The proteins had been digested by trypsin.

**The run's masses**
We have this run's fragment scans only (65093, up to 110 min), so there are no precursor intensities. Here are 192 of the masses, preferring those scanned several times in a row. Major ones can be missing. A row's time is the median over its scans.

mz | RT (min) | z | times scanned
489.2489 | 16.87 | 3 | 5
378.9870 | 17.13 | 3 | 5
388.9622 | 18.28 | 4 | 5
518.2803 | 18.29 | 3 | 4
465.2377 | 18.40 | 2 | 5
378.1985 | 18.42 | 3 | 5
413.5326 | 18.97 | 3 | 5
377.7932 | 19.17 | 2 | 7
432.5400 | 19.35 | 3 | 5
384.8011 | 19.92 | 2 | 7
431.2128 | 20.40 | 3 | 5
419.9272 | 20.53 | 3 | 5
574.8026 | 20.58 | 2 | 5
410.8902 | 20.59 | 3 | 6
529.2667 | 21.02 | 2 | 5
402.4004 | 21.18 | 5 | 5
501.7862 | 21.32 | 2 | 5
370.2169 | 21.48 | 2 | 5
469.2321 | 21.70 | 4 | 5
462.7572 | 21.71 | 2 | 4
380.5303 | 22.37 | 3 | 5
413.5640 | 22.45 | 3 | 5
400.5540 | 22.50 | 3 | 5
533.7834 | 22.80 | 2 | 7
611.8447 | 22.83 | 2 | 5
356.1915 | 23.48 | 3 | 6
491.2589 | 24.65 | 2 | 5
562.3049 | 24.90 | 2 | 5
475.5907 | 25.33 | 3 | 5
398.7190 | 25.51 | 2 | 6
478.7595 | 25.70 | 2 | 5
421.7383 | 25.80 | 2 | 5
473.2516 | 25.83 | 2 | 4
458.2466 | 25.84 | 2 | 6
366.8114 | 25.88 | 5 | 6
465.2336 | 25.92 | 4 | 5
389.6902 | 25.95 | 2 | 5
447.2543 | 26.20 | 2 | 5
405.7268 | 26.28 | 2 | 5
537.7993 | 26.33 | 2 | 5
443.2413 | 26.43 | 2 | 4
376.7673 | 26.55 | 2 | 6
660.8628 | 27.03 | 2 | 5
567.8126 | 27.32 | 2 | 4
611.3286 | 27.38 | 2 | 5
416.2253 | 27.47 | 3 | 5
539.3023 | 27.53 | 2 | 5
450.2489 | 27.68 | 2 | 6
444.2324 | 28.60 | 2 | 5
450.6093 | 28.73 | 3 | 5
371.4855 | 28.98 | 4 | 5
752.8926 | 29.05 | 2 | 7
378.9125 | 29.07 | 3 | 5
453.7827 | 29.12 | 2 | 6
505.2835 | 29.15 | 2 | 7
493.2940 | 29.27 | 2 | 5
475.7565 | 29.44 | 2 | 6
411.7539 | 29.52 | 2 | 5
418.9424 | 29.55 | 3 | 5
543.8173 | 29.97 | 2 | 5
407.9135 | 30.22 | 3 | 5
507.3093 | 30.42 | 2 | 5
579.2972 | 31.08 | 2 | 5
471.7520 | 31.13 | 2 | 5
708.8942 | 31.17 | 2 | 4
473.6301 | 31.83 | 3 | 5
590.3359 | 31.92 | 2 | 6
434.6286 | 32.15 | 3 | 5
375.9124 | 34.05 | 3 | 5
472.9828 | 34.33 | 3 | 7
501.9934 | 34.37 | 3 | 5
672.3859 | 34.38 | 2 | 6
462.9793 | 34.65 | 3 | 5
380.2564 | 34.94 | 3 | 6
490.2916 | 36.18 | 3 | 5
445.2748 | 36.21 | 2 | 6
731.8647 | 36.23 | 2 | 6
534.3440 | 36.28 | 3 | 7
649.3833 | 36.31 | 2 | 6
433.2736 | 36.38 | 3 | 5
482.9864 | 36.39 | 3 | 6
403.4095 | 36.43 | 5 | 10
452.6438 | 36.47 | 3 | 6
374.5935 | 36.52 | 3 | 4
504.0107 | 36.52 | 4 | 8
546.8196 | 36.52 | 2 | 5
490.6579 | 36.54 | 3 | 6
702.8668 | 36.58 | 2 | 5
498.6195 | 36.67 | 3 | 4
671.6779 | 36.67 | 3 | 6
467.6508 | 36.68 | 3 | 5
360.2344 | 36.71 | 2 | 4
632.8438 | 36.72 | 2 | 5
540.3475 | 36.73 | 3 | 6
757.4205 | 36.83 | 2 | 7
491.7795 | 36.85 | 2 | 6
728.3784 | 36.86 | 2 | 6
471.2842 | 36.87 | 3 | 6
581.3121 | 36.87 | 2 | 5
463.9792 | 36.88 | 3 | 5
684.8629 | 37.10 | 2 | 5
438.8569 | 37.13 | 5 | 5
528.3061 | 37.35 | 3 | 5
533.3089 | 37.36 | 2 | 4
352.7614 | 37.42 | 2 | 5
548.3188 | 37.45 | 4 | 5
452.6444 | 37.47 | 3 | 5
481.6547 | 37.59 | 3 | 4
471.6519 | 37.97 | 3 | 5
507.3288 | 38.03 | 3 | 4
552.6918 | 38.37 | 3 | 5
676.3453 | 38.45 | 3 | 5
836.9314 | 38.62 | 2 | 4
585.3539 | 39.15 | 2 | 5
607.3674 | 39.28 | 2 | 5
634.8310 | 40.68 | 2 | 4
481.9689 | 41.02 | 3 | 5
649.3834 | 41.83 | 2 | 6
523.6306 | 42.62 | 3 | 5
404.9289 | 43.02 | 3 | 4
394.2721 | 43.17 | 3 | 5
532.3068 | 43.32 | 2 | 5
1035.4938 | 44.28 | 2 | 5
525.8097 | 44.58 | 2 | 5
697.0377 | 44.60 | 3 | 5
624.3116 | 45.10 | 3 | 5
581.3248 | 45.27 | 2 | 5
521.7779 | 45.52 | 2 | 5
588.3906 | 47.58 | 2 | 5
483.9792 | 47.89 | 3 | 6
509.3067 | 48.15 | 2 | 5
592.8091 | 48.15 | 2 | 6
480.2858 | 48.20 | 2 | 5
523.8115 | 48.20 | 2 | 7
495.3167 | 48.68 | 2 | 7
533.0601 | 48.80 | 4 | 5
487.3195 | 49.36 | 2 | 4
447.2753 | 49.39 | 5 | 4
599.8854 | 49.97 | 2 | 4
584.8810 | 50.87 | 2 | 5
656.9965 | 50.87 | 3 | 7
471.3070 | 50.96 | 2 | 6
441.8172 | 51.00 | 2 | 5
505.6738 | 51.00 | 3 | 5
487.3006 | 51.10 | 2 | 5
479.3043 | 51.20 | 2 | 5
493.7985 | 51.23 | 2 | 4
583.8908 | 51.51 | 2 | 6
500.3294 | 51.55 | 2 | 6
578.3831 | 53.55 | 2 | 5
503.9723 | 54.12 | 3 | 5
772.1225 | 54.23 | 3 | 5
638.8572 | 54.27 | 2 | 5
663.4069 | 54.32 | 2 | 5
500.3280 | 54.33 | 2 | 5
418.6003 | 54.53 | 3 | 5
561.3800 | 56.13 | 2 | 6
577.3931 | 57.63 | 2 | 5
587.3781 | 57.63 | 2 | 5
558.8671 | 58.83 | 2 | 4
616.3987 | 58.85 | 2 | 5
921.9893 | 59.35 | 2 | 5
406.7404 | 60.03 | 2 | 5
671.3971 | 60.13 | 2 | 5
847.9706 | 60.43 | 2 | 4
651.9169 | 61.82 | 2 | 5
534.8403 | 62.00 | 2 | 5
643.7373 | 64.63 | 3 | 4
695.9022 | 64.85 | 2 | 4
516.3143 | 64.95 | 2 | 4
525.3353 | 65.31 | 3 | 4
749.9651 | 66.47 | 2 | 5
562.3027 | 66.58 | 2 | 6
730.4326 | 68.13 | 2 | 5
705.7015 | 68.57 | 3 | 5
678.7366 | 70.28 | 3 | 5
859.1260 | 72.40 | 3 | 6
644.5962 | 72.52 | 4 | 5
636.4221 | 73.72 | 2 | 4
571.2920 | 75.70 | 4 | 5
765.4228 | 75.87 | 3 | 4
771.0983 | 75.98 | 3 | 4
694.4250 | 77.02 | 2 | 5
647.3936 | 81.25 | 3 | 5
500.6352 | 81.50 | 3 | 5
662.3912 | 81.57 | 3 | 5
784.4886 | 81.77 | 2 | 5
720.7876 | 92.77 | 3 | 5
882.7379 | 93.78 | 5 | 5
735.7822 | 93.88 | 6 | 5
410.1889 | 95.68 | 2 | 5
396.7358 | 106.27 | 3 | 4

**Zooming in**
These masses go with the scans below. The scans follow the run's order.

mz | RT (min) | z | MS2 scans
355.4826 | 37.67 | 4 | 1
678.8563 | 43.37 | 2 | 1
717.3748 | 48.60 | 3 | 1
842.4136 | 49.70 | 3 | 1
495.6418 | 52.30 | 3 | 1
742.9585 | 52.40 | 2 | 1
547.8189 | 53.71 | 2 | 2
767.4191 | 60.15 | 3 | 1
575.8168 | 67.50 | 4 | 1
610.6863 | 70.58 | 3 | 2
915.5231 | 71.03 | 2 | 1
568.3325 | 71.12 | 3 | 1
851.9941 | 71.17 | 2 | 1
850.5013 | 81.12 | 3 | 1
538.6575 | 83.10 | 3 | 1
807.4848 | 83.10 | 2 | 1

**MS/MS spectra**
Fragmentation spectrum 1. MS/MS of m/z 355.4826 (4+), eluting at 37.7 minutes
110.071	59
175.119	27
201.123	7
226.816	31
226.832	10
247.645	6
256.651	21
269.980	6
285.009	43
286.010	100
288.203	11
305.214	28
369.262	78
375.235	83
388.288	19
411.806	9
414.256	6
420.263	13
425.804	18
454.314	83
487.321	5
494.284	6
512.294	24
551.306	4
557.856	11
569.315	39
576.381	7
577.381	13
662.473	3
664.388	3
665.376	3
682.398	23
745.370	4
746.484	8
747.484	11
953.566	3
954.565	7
Potential peptides:
1) [+304.2071]-K[+304.2071]LGHSLR	0.99
Peak annotations:
m/z 375.24: y3
m/z 454.31: b3²⁺
m/z 369.26: b1²⁺
m/z 110.07: immonium H
m/z 569.32: y5
m/z 305.21: intact tag
m/z 175.12: y1
m/z 512.29: y4
m/z 682.40: y6
m/z 256.65: y4²⁺
m/z 425.80: b2²⁺
m/z 288.20: y2
m/z 201.12: int. SL
m/z 247.65: y4-H2O²⁺
m/z 494.28: y4-H2O
m/z 551.31: y5-H2O
m/z 664.39: y6-H2O
m/z 665.38: y6-NH3

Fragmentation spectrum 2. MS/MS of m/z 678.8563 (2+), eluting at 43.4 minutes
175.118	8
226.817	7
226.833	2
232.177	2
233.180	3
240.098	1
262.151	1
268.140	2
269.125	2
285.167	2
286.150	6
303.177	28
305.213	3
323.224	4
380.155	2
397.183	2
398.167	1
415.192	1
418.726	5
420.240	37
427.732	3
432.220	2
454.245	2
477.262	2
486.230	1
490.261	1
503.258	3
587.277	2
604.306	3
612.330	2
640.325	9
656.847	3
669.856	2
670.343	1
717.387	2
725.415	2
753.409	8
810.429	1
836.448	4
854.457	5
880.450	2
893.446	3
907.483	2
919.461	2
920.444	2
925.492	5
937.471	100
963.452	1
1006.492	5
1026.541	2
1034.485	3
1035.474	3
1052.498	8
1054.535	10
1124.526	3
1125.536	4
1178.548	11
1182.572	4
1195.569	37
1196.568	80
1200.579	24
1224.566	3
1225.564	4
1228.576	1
Potential peptides:
1) [+304.2071]-N[+0.9840]GYLTAEQR	0.99
Peak annotations:
m/z 937.47: y8
m/z 420.24: b1
m/z 303.18: y2
m/z 1054.54: b7
m/z 640.33: b3
m/z 753.41: b4
m/z 175.12: y1
m/z 286.15: y2-NH3
m/z 854.46: b5
m/z 925.49: b6
m/z 836.45: b5-H2O
m/z 604.31: y5
m/z 503.26: y4
m/z 305.21: intact tag
m/z 920.44: y8-NH3
m/z 907.48: b6-H2O
m/z 669.86: precursor-H2O²⁺
m/z 919.46: y8-H2O
m/z 717.39: y6
m/z 477.26: b2
m/z 725.42: a4
m/z 1026.54: a7
m/z 587.28: y5-NH3
m/z 285.17: y2-H2O
m/z 880.45: y7
m/z 432.22: y3
m/z 612.33: a3
m/z 670.34: precursor-NH3²⁺
m/z 486.23: y4-NH3
m/z 415.19: y3-NH3

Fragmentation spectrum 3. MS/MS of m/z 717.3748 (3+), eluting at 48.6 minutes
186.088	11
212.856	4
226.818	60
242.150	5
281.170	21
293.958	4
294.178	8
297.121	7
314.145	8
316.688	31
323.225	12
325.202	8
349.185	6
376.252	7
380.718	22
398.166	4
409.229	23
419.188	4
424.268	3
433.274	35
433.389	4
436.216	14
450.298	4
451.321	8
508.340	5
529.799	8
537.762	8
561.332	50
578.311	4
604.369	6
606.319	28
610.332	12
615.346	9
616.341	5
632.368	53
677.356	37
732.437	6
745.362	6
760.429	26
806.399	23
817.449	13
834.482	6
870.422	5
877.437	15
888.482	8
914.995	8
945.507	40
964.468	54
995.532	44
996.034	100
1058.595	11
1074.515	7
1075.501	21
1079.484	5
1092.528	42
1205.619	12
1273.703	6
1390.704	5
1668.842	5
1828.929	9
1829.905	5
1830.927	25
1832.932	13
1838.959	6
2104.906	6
Potential peptides:
1) [+304.2071]-QQAQGQIQSAEAGLSSSR	0.99
Peak annotations:
m/z 964.47: y10
m/z 632.37: b3
m/z 561.33: b2
m/z 1092.53: y11
m/z 945.51: b6
m/z 677.36: y7
m/z 433.27: b1
m/z 606.32: y6
m/z 760.43: b4
m/z 806.40: y8
m/z 1075.50: y11-NH3
m/z 877.44: y9
m/z 436.22: y4
m/z 817.45: b5
m/z 1205.62: y12
m/z 1058.60: b7
m/z 186.09: int. QG
m/z 615.35: b3-NH3
m/z 537.76: y11-H2O²⁺
m/z 314.15: int. QGQ
m/z 1074.52: y11-H2O
m/z 732.44: a4
m/z 349.19: y3
m/z 604.37: a3
m/z 1390.70: y14
m/z 242.15: int. QI
m/z 419.19: y4-NH3

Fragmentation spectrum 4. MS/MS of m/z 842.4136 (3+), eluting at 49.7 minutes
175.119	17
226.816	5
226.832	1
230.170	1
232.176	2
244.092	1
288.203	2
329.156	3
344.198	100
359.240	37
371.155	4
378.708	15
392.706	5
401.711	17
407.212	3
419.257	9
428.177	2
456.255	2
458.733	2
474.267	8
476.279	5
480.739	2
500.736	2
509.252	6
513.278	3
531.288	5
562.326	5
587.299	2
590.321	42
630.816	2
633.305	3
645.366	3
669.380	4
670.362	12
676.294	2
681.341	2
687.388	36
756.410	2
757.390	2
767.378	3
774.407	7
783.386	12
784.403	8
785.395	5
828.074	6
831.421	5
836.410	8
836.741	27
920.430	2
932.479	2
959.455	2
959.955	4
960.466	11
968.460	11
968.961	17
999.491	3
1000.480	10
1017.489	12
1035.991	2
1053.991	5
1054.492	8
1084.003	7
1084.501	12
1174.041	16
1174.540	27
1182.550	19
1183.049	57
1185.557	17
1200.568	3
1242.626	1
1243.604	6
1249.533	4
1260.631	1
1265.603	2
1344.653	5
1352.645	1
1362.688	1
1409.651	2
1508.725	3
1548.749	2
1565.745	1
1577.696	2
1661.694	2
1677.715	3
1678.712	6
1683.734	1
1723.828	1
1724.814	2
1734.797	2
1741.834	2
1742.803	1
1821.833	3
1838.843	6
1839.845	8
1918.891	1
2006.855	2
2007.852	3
Potential peptides:
1) [+304.2071]-NGNPSGEGFTSGVTNN[+0.9840]GRDALR	0.99
Peak annotations:
m/z 344.20: y6²⁺
m/z 590.32: b3
m/z 359.24: y3
m/z 836.74: precursor-NH3³⁺
m/z 968.96: y19²⁺ iso1
m/z 175.12: y1
m/z 401.71: y7²⁺
m/z 783.39: y15²⁺
m/z 1017.49: b8
m/z 670.36: y6-NH3
m/z 1084.50: b19²⁺ iso1
m/z 960.47: b7
m/z 968.46: y19²⁺
m/z 419.26: b1
m/z 836.41: precursor-H2O³⁺
m/z 474.27: y4
m/z 1839.85: b16 iso1
m/z 784.40: y7-H2O
m/z 1054.49: y21²⁺ iso1
m/z 774.41: b5
m/z 1084.00: b19²⁺
m/z 1838.84: b16
m/z 1243.60: y12-NH3
m/z 509.25: y9²⁺
m/z 785.40: y7-NH3
m/z 392.71: y7-H2O²⁺
m/z 476.28: b2
m/z 1344.65: y13-NH3
m/z 831.42: b6
m/z 1053.99: y21²⁺
m/z 562.33: a3
m/z 959.96: y19-NH3²⁺
m/z 371.16: int. PSGE
m/z 669.38: y6-H2O
m/z 1821.83: b16-NH3
m/z 329.16: int. N[+0.9840]GR
m/z 1508.73: b13
m/z 1409.65: b12
m/z 959.46: y19-H2O²⁺
m/z 1548.75: y15-NH3
m/z 587.30: y11²⁺
m/z 428.18: int. PSGEG
m/z 456.26: y4-H2O
m/z 630.82: y12²⁺
m/z 458.73: y8²⁺
m/z 1265.60: b10
m/z 681.34: y13²⁺
m/z 932.48: a7
m/z 288.20: y2
m/z 1734.80: y17-NH3
m/z 1723.83: b15
m/z 1918.89: y19-NH3
m/z 244.09: int. GEG
m/z 1260.63: y12
m/z 1242.63: y12-H2O
m/z 1352.65: b11

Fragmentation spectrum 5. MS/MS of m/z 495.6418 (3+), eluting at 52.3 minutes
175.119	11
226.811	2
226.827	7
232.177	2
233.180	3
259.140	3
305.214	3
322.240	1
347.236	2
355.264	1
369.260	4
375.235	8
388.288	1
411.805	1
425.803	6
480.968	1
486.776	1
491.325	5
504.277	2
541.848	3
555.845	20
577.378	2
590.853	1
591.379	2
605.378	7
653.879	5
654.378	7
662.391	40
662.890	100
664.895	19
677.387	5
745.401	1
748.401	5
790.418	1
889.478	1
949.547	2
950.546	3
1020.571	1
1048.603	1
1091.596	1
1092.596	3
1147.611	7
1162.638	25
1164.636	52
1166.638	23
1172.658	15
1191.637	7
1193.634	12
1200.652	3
Potential peptides:
1) [+304.2071]-K[+304.2071]LMEVTR	0.99
Peak annotations:
m/z 555.85: b4²⁺
m/z 175.12: y1
m/z 375.24: y3
m/z 605.38: b5²⁺
m/z 425.80: b2²⁺
m/z 491.33: b3²⁺
m/z 748.40: y6
m/z 369.26: b1²⁺
m/z 259.14: y2-NH3
m/z 305.21: intact tag
m/z 504.28: y4

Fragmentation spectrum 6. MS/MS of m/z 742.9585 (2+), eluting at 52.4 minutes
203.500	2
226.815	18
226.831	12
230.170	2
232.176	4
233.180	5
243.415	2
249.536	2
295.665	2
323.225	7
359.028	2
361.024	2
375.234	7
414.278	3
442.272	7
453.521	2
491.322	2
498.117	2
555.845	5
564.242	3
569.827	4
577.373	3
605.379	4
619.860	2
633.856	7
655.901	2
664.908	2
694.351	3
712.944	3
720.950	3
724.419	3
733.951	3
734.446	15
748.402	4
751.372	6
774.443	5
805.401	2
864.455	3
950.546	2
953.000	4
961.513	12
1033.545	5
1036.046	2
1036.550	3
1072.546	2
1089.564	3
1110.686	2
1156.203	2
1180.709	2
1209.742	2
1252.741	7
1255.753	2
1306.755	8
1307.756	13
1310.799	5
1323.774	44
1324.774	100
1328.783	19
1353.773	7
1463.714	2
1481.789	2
Same neutral mass as scan 5, at another charge and at about the same time. Shared peaks include that scan's b4²⁺, b5²⁺, y3 and y6.
Potential peptides:
1) [+304.2071]-K[+304.2071]LMEVTR	0.85
Peak annotations:
m/z 734.45: precursor-NH3²⁺
m/z 375.23: y3
m/z 1310.80: b6
m/z 555.85: b4²⁺
m/z 748.40: y6
m/z 605.38: b5²⁺
m/z 733.95: precursor-H2O²⁺
m/z 1209.74: b5
m/z 1110.69: b4
m/z 655.90: b6²⁺

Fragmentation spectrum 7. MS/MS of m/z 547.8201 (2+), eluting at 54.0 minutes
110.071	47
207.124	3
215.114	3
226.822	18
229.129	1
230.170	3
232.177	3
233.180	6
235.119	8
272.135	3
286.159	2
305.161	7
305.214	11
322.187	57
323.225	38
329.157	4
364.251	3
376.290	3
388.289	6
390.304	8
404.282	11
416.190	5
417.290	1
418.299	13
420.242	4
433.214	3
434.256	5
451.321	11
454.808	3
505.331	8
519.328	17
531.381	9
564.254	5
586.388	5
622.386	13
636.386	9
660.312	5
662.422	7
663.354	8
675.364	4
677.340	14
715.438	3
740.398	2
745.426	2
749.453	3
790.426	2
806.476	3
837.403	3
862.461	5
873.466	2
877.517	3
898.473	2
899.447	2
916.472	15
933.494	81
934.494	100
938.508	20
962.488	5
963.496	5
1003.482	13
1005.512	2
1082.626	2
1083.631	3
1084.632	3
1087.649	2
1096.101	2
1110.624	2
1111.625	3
Potential peptides:
1) [+304.2071]-ILMSGGGR	0.90
Peak annotations:
m/z 677.34: y7
m/z 418.30: b1
m/z 305.21: intact tag
m/z 531.38: b2
m/z 390.30: a1
m/z 662.42: b3
m/z 416.19: y5-NH3
m/z 564.25: y6
m/z 660.31: y7-NH3
m/z 329.16: y4-NH3
m/z 433.21: y5
m/z 749.45: b4
m/z 272.14: y3-NH3
m/z 806.48: b5
m/z 215.11: y2-NH3

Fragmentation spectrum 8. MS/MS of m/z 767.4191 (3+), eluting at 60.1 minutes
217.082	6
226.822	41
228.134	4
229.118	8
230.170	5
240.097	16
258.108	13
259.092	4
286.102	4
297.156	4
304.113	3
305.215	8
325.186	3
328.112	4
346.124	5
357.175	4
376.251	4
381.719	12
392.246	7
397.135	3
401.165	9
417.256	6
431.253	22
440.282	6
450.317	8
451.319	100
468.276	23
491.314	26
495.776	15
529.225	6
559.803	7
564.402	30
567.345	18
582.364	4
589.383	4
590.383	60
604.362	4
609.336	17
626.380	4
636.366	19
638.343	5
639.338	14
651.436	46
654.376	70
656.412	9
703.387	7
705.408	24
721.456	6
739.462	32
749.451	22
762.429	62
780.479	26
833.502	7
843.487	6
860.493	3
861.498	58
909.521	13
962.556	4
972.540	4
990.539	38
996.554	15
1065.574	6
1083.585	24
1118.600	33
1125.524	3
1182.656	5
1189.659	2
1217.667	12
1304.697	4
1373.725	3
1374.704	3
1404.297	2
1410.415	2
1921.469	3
Potential peptides:
1) [+304.2071]-SVVDGVEQVSSEESIK[+304.2071]	0.99
Peak annotations:
m/z 451.32: y1
m/z 762.43: b5
m/z 590.38: b3
m/z 861.50: b6
m/z 651.44: y3
m/z 990.54: b7
m/z 1118.60: b8
m/z 564.40: y2
m/z 780.48: y4
m/z 491.31: b2
m/z 1083.59: y7
m/z 705.41: b4
m/z 240.10: int. EQ-H2O
m/z 996.55: y6
m/z 909.52: y5
m/z 258.11: int. EQ
m/z 1217.67: b9
m/z 401.17: int. DGVE
m/z 229.12: int. VE
m/z 305.22: intact tag
m/z 392.25: b1
m/z 833.50: a6
m/z 843.49: b6-H2O
m/z 1065.57: y7-H2O
m/z 217.08: int. SE
m/z 346.12: int. SEE
m/z 1182.66: y8
m/z 972.54: b7-H2O
m/z 286.10: int. SSE-H2O
m/z 1304.70: b10
m/z 228.13: int. QV
m/z 328.11: int. SEE-H2O
m/z 357.18: int. VEQ
m/z 259.09: int. EE
m/z 1374.70: b11-NH3
m/z 1373.73: b11-H2O
m/z 304.11: int. SSE

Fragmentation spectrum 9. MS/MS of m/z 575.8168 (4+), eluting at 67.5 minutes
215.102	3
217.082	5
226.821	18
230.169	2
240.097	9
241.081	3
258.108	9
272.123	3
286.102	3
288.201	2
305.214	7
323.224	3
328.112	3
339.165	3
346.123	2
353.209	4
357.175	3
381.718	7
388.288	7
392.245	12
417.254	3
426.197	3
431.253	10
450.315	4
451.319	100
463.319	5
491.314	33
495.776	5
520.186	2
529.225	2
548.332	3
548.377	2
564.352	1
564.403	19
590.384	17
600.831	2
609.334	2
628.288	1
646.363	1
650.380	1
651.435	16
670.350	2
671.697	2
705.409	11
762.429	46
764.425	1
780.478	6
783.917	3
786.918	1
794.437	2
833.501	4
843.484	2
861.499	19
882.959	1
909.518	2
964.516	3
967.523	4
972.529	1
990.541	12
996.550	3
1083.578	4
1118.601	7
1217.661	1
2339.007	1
Same neutral mass as scan 8, at another charge, but 7 min later. Shared peaks include that scan's b9, y1, y2, y3, y4, y5, y6 and y7.
Potential peptides:
1) [+304.2071]-SVVDGVEQVSSEESIK[+304.2071]	0.99
Peak annotations:
m/z 451.32: y1
m/z 762.43: b5
m/z 491.31: b2
m/z 564.40: y2
m/z 861.50: b6
m/z 590.38: b3
m/z 651.44: y3
m/z 392.25: b1
m/z 990.54: b7
m/z 705.41: b4
m/z 240.10: int. EQ-H2O
m/z 258.11: int. EQ
m/z 1118.60: b8
m/z 305.21: intact tag
m/z 780.48: y4
m/z 217.08: int. SE
m/z 463.32: a2
m/z 833.50: a6
m/z 1083.58: y7
m/z 272.12: int. VDG
m/z 328.11: int. SEE-H2O
m/z 357.18: int. VEQ
m/z 339.17: int. VEQ-H2O
m/z 996.55: y6
m/z 215.10: int. VD
m/z 346.12: int. SEE
m/z 843.48: b6-H2O
m/z 909.52: y5
m/z 972.53: b7-H2O
m/z 1217.66: b9

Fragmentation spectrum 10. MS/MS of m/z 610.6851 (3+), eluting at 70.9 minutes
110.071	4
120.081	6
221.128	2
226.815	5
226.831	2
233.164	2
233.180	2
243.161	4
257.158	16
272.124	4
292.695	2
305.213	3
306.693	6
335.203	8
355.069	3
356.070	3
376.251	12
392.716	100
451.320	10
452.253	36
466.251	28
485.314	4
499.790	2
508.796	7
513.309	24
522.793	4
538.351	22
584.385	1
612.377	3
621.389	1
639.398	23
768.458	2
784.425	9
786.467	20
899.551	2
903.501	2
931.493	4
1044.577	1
Potential peptides:
1) [+304.2071]-AHVGDFIFTSK[+304.2071]	0.99
Peak annotations:
m/z 392.72: b5²⁺
m/z 466.25: b6²⁺
m/z 513.31: b2
m/z 639.40: y3
m/z 538.35: y2
m/z 786.47: y4
m/z 257.16: b2²⁺
m/z 376.25: b1
m/z 451.32: y1
m/z 784.43: b5
m/z 335.20: b4²⁺
m/z 306.69: b3²⁺
m/z 120.08: immonium F
m/z 931.49: b6
m/z 272.12: int. VGD
m/z 522.79: b7²⁺
m/z 110.07: immonium H
m/z 485.31: a2
m/z 612.38: b3
m/z 305.21: intact tag
m/z 768.46: y4-H2O
m/z 903.50: a6
m/z 899.55: y5
m/z 1044.58: b7
m/z 584.39: a3
m/z 621.39: y3-H2O

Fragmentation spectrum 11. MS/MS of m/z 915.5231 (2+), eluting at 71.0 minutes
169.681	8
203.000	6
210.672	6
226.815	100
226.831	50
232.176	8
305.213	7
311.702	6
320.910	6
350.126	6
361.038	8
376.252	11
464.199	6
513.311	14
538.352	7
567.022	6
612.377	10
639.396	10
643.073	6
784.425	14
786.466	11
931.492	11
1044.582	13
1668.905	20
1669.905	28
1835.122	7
The same neutral mass as scan 10, at another charge and at about the same time. Recurring here: that scan's b2, b3, b5, b6, b7, y2, y3 and y4.
Potential peptides:
1) [+304.2071]-AHVGDFIFTSK[+304.2071]	0.99
Peak annotations:
m/z 513.31: b2
m/z 784.43: b5
m/z 1044.58: b7
m/z 786.47: y4
m/z 931.49: b6
m/z 376.25: b1
m/z 612.38: b3
m/z 639.40: y3
m/z 538.35: y2
m/z 305.21: intact tag

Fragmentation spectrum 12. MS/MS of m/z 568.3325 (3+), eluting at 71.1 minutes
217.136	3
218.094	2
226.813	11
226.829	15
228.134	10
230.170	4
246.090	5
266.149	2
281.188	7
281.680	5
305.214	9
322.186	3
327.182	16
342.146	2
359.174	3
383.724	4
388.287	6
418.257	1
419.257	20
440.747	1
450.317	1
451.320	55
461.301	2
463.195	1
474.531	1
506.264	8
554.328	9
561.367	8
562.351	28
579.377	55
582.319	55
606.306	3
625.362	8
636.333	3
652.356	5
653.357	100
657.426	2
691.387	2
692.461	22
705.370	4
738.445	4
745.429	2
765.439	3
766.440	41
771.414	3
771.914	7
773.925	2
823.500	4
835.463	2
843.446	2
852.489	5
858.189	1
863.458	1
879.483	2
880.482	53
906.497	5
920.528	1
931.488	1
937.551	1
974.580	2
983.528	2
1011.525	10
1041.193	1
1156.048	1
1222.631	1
Potential peptides:
1) [+304.2071]-NYAINMLQK[+304.2071]	0.99
Peak annotations:
m/z 653.36: b3
m/z 582.32: b2
m/z 579.38: y2
m/z 451.32: y1
m/z 880.48: b5
m/z 766.44: b4
m/z 562.35: y2-NH3
m/z 692.46: y3
m/z 419.26: b1
m/z 228.13: int. IN
m/z 1011.53: b6
m/z 554.33: a2
m/z 305.21: intact tag
m/z 625.36: a3
m/z 561.37: y2-H2O
m/z 281.68: y2-NH3²⁺
m/z 852.49: a5
m/z 246.09: int. NM
m/z 738.45: a4
m/z 823.50: y4
m/z 359.17: int. INM
m/z 636.33: b3-NH3
m/z 218.09: int. NM-CO
m/z 983.53: a6
m/z 937.55: y5
m/z 863.46: b5-NH3

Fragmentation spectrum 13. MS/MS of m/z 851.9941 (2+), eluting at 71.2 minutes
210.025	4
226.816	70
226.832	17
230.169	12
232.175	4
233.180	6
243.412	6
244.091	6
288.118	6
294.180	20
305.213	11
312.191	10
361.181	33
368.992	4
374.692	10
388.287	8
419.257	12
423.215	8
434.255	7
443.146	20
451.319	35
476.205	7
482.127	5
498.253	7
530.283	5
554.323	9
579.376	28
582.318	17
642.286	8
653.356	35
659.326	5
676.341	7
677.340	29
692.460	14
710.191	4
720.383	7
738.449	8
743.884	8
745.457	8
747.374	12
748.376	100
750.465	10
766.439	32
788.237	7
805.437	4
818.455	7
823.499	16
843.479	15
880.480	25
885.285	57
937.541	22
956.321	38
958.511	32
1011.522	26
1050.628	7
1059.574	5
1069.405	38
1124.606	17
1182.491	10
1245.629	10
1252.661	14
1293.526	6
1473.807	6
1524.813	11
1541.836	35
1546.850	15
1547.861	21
The same neutral mass as scan 12, at another charge and at about the same time. Shared peaks include that scan's b4, b5, b6, y1, y2, y3, y4 and y5.
Potential peptides:
1) [+304.2071]-NYAINMLQK[+304.2071]	0.99
Peak annotations:
m/z 451.32: y1
m/z 653.36: b3
m/z 766.44: b4
m/z 579.38: y2
m/z 1011.52: b6
m/z 880.48: b5
m/z 937.54: y5
m/z 1124.61: b7
m/z 582.32: b2
m/z 823.50: y4
m/z 843.48: precursor-NH3²⁺
m/z 692.46: y3
m/z 1252.66: b8
m/z 419.26: b1
m/z 305.21: intact tag
m/z 554.32: a2
m/z 738.45: a4
m/z 1050.63: y6

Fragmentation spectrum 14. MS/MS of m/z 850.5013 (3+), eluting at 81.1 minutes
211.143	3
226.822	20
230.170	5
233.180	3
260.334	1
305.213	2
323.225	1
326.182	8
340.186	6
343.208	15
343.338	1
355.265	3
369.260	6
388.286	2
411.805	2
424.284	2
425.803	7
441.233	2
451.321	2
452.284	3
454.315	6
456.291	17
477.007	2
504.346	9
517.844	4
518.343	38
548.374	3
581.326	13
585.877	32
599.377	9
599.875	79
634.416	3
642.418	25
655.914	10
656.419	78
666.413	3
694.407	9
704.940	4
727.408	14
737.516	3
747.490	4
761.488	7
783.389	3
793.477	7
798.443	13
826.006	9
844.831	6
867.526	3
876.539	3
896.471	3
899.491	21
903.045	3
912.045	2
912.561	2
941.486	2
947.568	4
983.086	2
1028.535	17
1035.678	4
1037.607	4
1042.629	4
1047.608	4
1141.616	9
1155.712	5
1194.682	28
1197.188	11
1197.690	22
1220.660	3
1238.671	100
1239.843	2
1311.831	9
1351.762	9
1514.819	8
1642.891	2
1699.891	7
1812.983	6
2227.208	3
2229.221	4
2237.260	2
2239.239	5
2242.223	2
Potential peptides:
1) [+304.2071]-K[+304.2071]LGQYLPLETAAAEIPAR	0.99
Peak annotations:
m/z 1238.67: y12
m/z 599.88: b5²⁺
m/z 656.42: b6²⁺
m/z 518.34: b4²⁺
m/z 899.49: y9
m/z 1028.54: y10
m/z 456.29: y4
m/z 343.21: y3
m/z 727.41: y7
m/z 798.44: y8
m/z 1351.76: y13
m/z 826.01: b9²⁺
m/z 1141.62: y11
m/z 1311.83: b6
m/z 326.18: y3-NH3
m/z 1514.82: y14
m/z 1699.89: y16
m/z 761.49: b8²⁺
m/z 425.80: b2²⁺
m/z 454.32: b3²⁺
m/z 340.19: int. PLE
m/z 844.83: precursor-NH3³⁺
m/z 369.26: b1²⁺
m/z 1812.98: y17
m/z 947.57: b12²⁺
m/z 704.94: b7²⁺
m/z 1047.61: b14²⁺
m/z 1035.68: b4
m/z 876.54: b10²⁺
m/z 867.53: b10-H2O²⁺
m/z 211.14: int. LP
m/z 1220.66: y12-H2O
m/z 737.52: b1
m/z 903.05: b11-H2O²⁺
m/z 983.09: b13²⁺
m/z 912.05: b11²⁺
m/z 305.21: intact tag
m/z 441.23: int. PLET
m/z 1642.89: y15

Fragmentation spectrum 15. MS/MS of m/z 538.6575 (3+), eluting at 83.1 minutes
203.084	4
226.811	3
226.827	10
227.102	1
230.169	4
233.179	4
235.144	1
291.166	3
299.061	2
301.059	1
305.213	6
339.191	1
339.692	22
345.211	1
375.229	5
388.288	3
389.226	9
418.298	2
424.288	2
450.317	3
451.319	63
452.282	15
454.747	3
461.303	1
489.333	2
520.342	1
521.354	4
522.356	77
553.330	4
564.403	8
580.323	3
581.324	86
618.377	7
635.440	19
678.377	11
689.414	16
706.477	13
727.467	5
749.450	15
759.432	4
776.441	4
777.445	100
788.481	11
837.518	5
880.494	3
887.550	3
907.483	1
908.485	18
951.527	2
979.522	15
Potential peptides:
1) [+304.2071]-FEPVMALAK[+304.2071]	0.99
Peak annotations:
m/z 777.45: b4
m/z 581.32: b2
m/z 522.36: y2
m/z 451.32: y1
m/z 635.44: y3
m/z 908.49: b5
m/z 452.28: b1
m/z 979.52: b6
m/z 749.45: a4
m/z 706.48: y4
m/z 678.38: b3
m/z 305.21: intact tag
m/z 837.52: y5
m/z 553.33: a2
m/z 203.08: int. MA
m/z 759.43: b4-H2O
m/z 880.49: a5
m/z 951.53: a6
m/z 424.29: a1
m/z 227.10: int. EP

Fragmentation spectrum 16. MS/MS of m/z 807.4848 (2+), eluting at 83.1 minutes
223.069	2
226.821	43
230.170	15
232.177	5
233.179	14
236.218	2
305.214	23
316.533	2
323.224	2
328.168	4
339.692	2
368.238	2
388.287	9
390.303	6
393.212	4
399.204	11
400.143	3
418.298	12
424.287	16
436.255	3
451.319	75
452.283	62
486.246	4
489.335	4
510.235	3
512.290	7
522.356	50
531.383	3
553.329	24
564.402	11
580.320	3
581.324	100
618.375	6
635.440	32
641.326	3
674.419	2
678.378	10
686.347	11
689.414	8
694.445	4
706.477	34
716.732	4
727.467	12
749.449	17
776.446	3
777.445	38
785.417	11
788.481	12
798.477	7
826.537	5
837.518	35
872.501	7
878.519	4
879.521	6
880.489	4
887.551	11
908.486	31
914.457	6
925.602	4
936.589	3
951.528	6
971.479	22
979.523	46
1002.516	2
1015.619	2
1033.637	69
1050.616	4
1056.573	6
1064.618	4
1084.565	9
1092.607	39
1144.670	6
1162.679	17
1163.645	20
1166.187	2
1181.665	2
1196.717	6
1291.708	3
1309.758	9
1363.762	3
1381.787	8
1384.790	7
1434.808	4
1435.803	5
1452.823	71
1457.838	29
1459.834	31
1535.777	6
Same neutral mass as scan 15, in a different charge state and at about the same time. The peaks in common include scan 15's b4, b5, b6, y1, y2, y3, y4 and y5.
Potential peptides:
1) [+304.2071]-FEPVMALAK[+304.2071]	0.99
Peak annotations:
m/z 581.32: b2
m/z 451.32: y1
m/z 1033.64: y7
m/z 452.28: b1
m/z 522.36: y2
m/z 979.52: b6
m/z 1092.61: b7
m/z 777.45: b4
m/z 837.52: y5
m/z 706.48: y4
m/z 635.44: y3
m/z 908.49: b5
m/z 553.33: a2
m/z 305.21: intact tag
m/z 1163.65: b8
m/z 749.45: a4
m/z 1162.68: y8
m/z 424.29: a1
m/z 399.20: int. PVMA
m/z 678.38: b3
m/z 512.29: int. PVMAL
m/z 798.48: precursor-H2O²⁺
m/z 1144.67: y8-H2O
m/z 951.53: a6
m/z 880.49: a5
m/z 1064.62: a7
m/z 328.17: int. PVM
m/z 936.59: y6
Apparently also in the isolation window: [+304.2071]-IAEAVVYLK[+304.2071] (2+, m/z 807.51): b2 489.34, y2 564.40, b3 618.38, b4 689.41, y3 727.47, b5 788.48, y4 826.54, b6 887.55, y5 925.60, b7 1050.62, y8 1196.72

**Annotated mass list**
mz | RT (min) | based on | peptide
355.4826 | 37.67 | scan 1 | [+304.2071]-K[+304.2071]LGHSLR
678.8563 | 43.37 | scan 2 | [+304.2071]-N[+0.9840]GYLTAEQR
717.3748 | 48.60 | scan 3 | [+304.2071]-QQAQGQIQSAEAGLSSSR
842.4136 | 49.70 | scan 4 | [+304.2071]-NGNPSGEGFTSGVTNN[+0.9840]GRDALR
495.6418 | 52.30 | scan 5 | [+304.2071]-K[+304.2071]LMEVTR
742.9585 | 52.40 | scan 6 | [+304.2071]-K[+304.2071]LMEVTR
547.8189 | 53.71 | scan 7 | [+304.2071]-ILMSGGGR
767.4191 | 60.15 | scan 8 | [+304.2071]-SVVDGVEQVSSEESIK[+304.2071]
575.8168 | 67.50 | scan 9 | [+304.2071]-SVVDGVEQVSSEESIK[+304.2071]
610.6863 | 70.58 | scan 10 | [+304.2071]-AHVGDFIFTSK[+304.2071]
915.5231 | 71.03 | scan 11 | [+304.2071]-AHVGDFIFTSK[+304.2071]
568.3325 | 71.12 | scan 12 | [+304.2071]-NYAINMLQK[+304.2071]
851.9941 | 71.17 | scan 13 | [+304.2071]-NYAINMLQK[+304.2071]
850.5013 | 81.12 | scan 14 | [+304.2071]-K[+304.2071]LGQYLPLETAAAEIPAR
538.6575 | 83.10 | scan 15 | [+304.2071]-FEPVMALAK[+304.2071]
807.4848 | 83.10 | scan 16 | [+304.2071]-FEPVMALAK[+304.2071]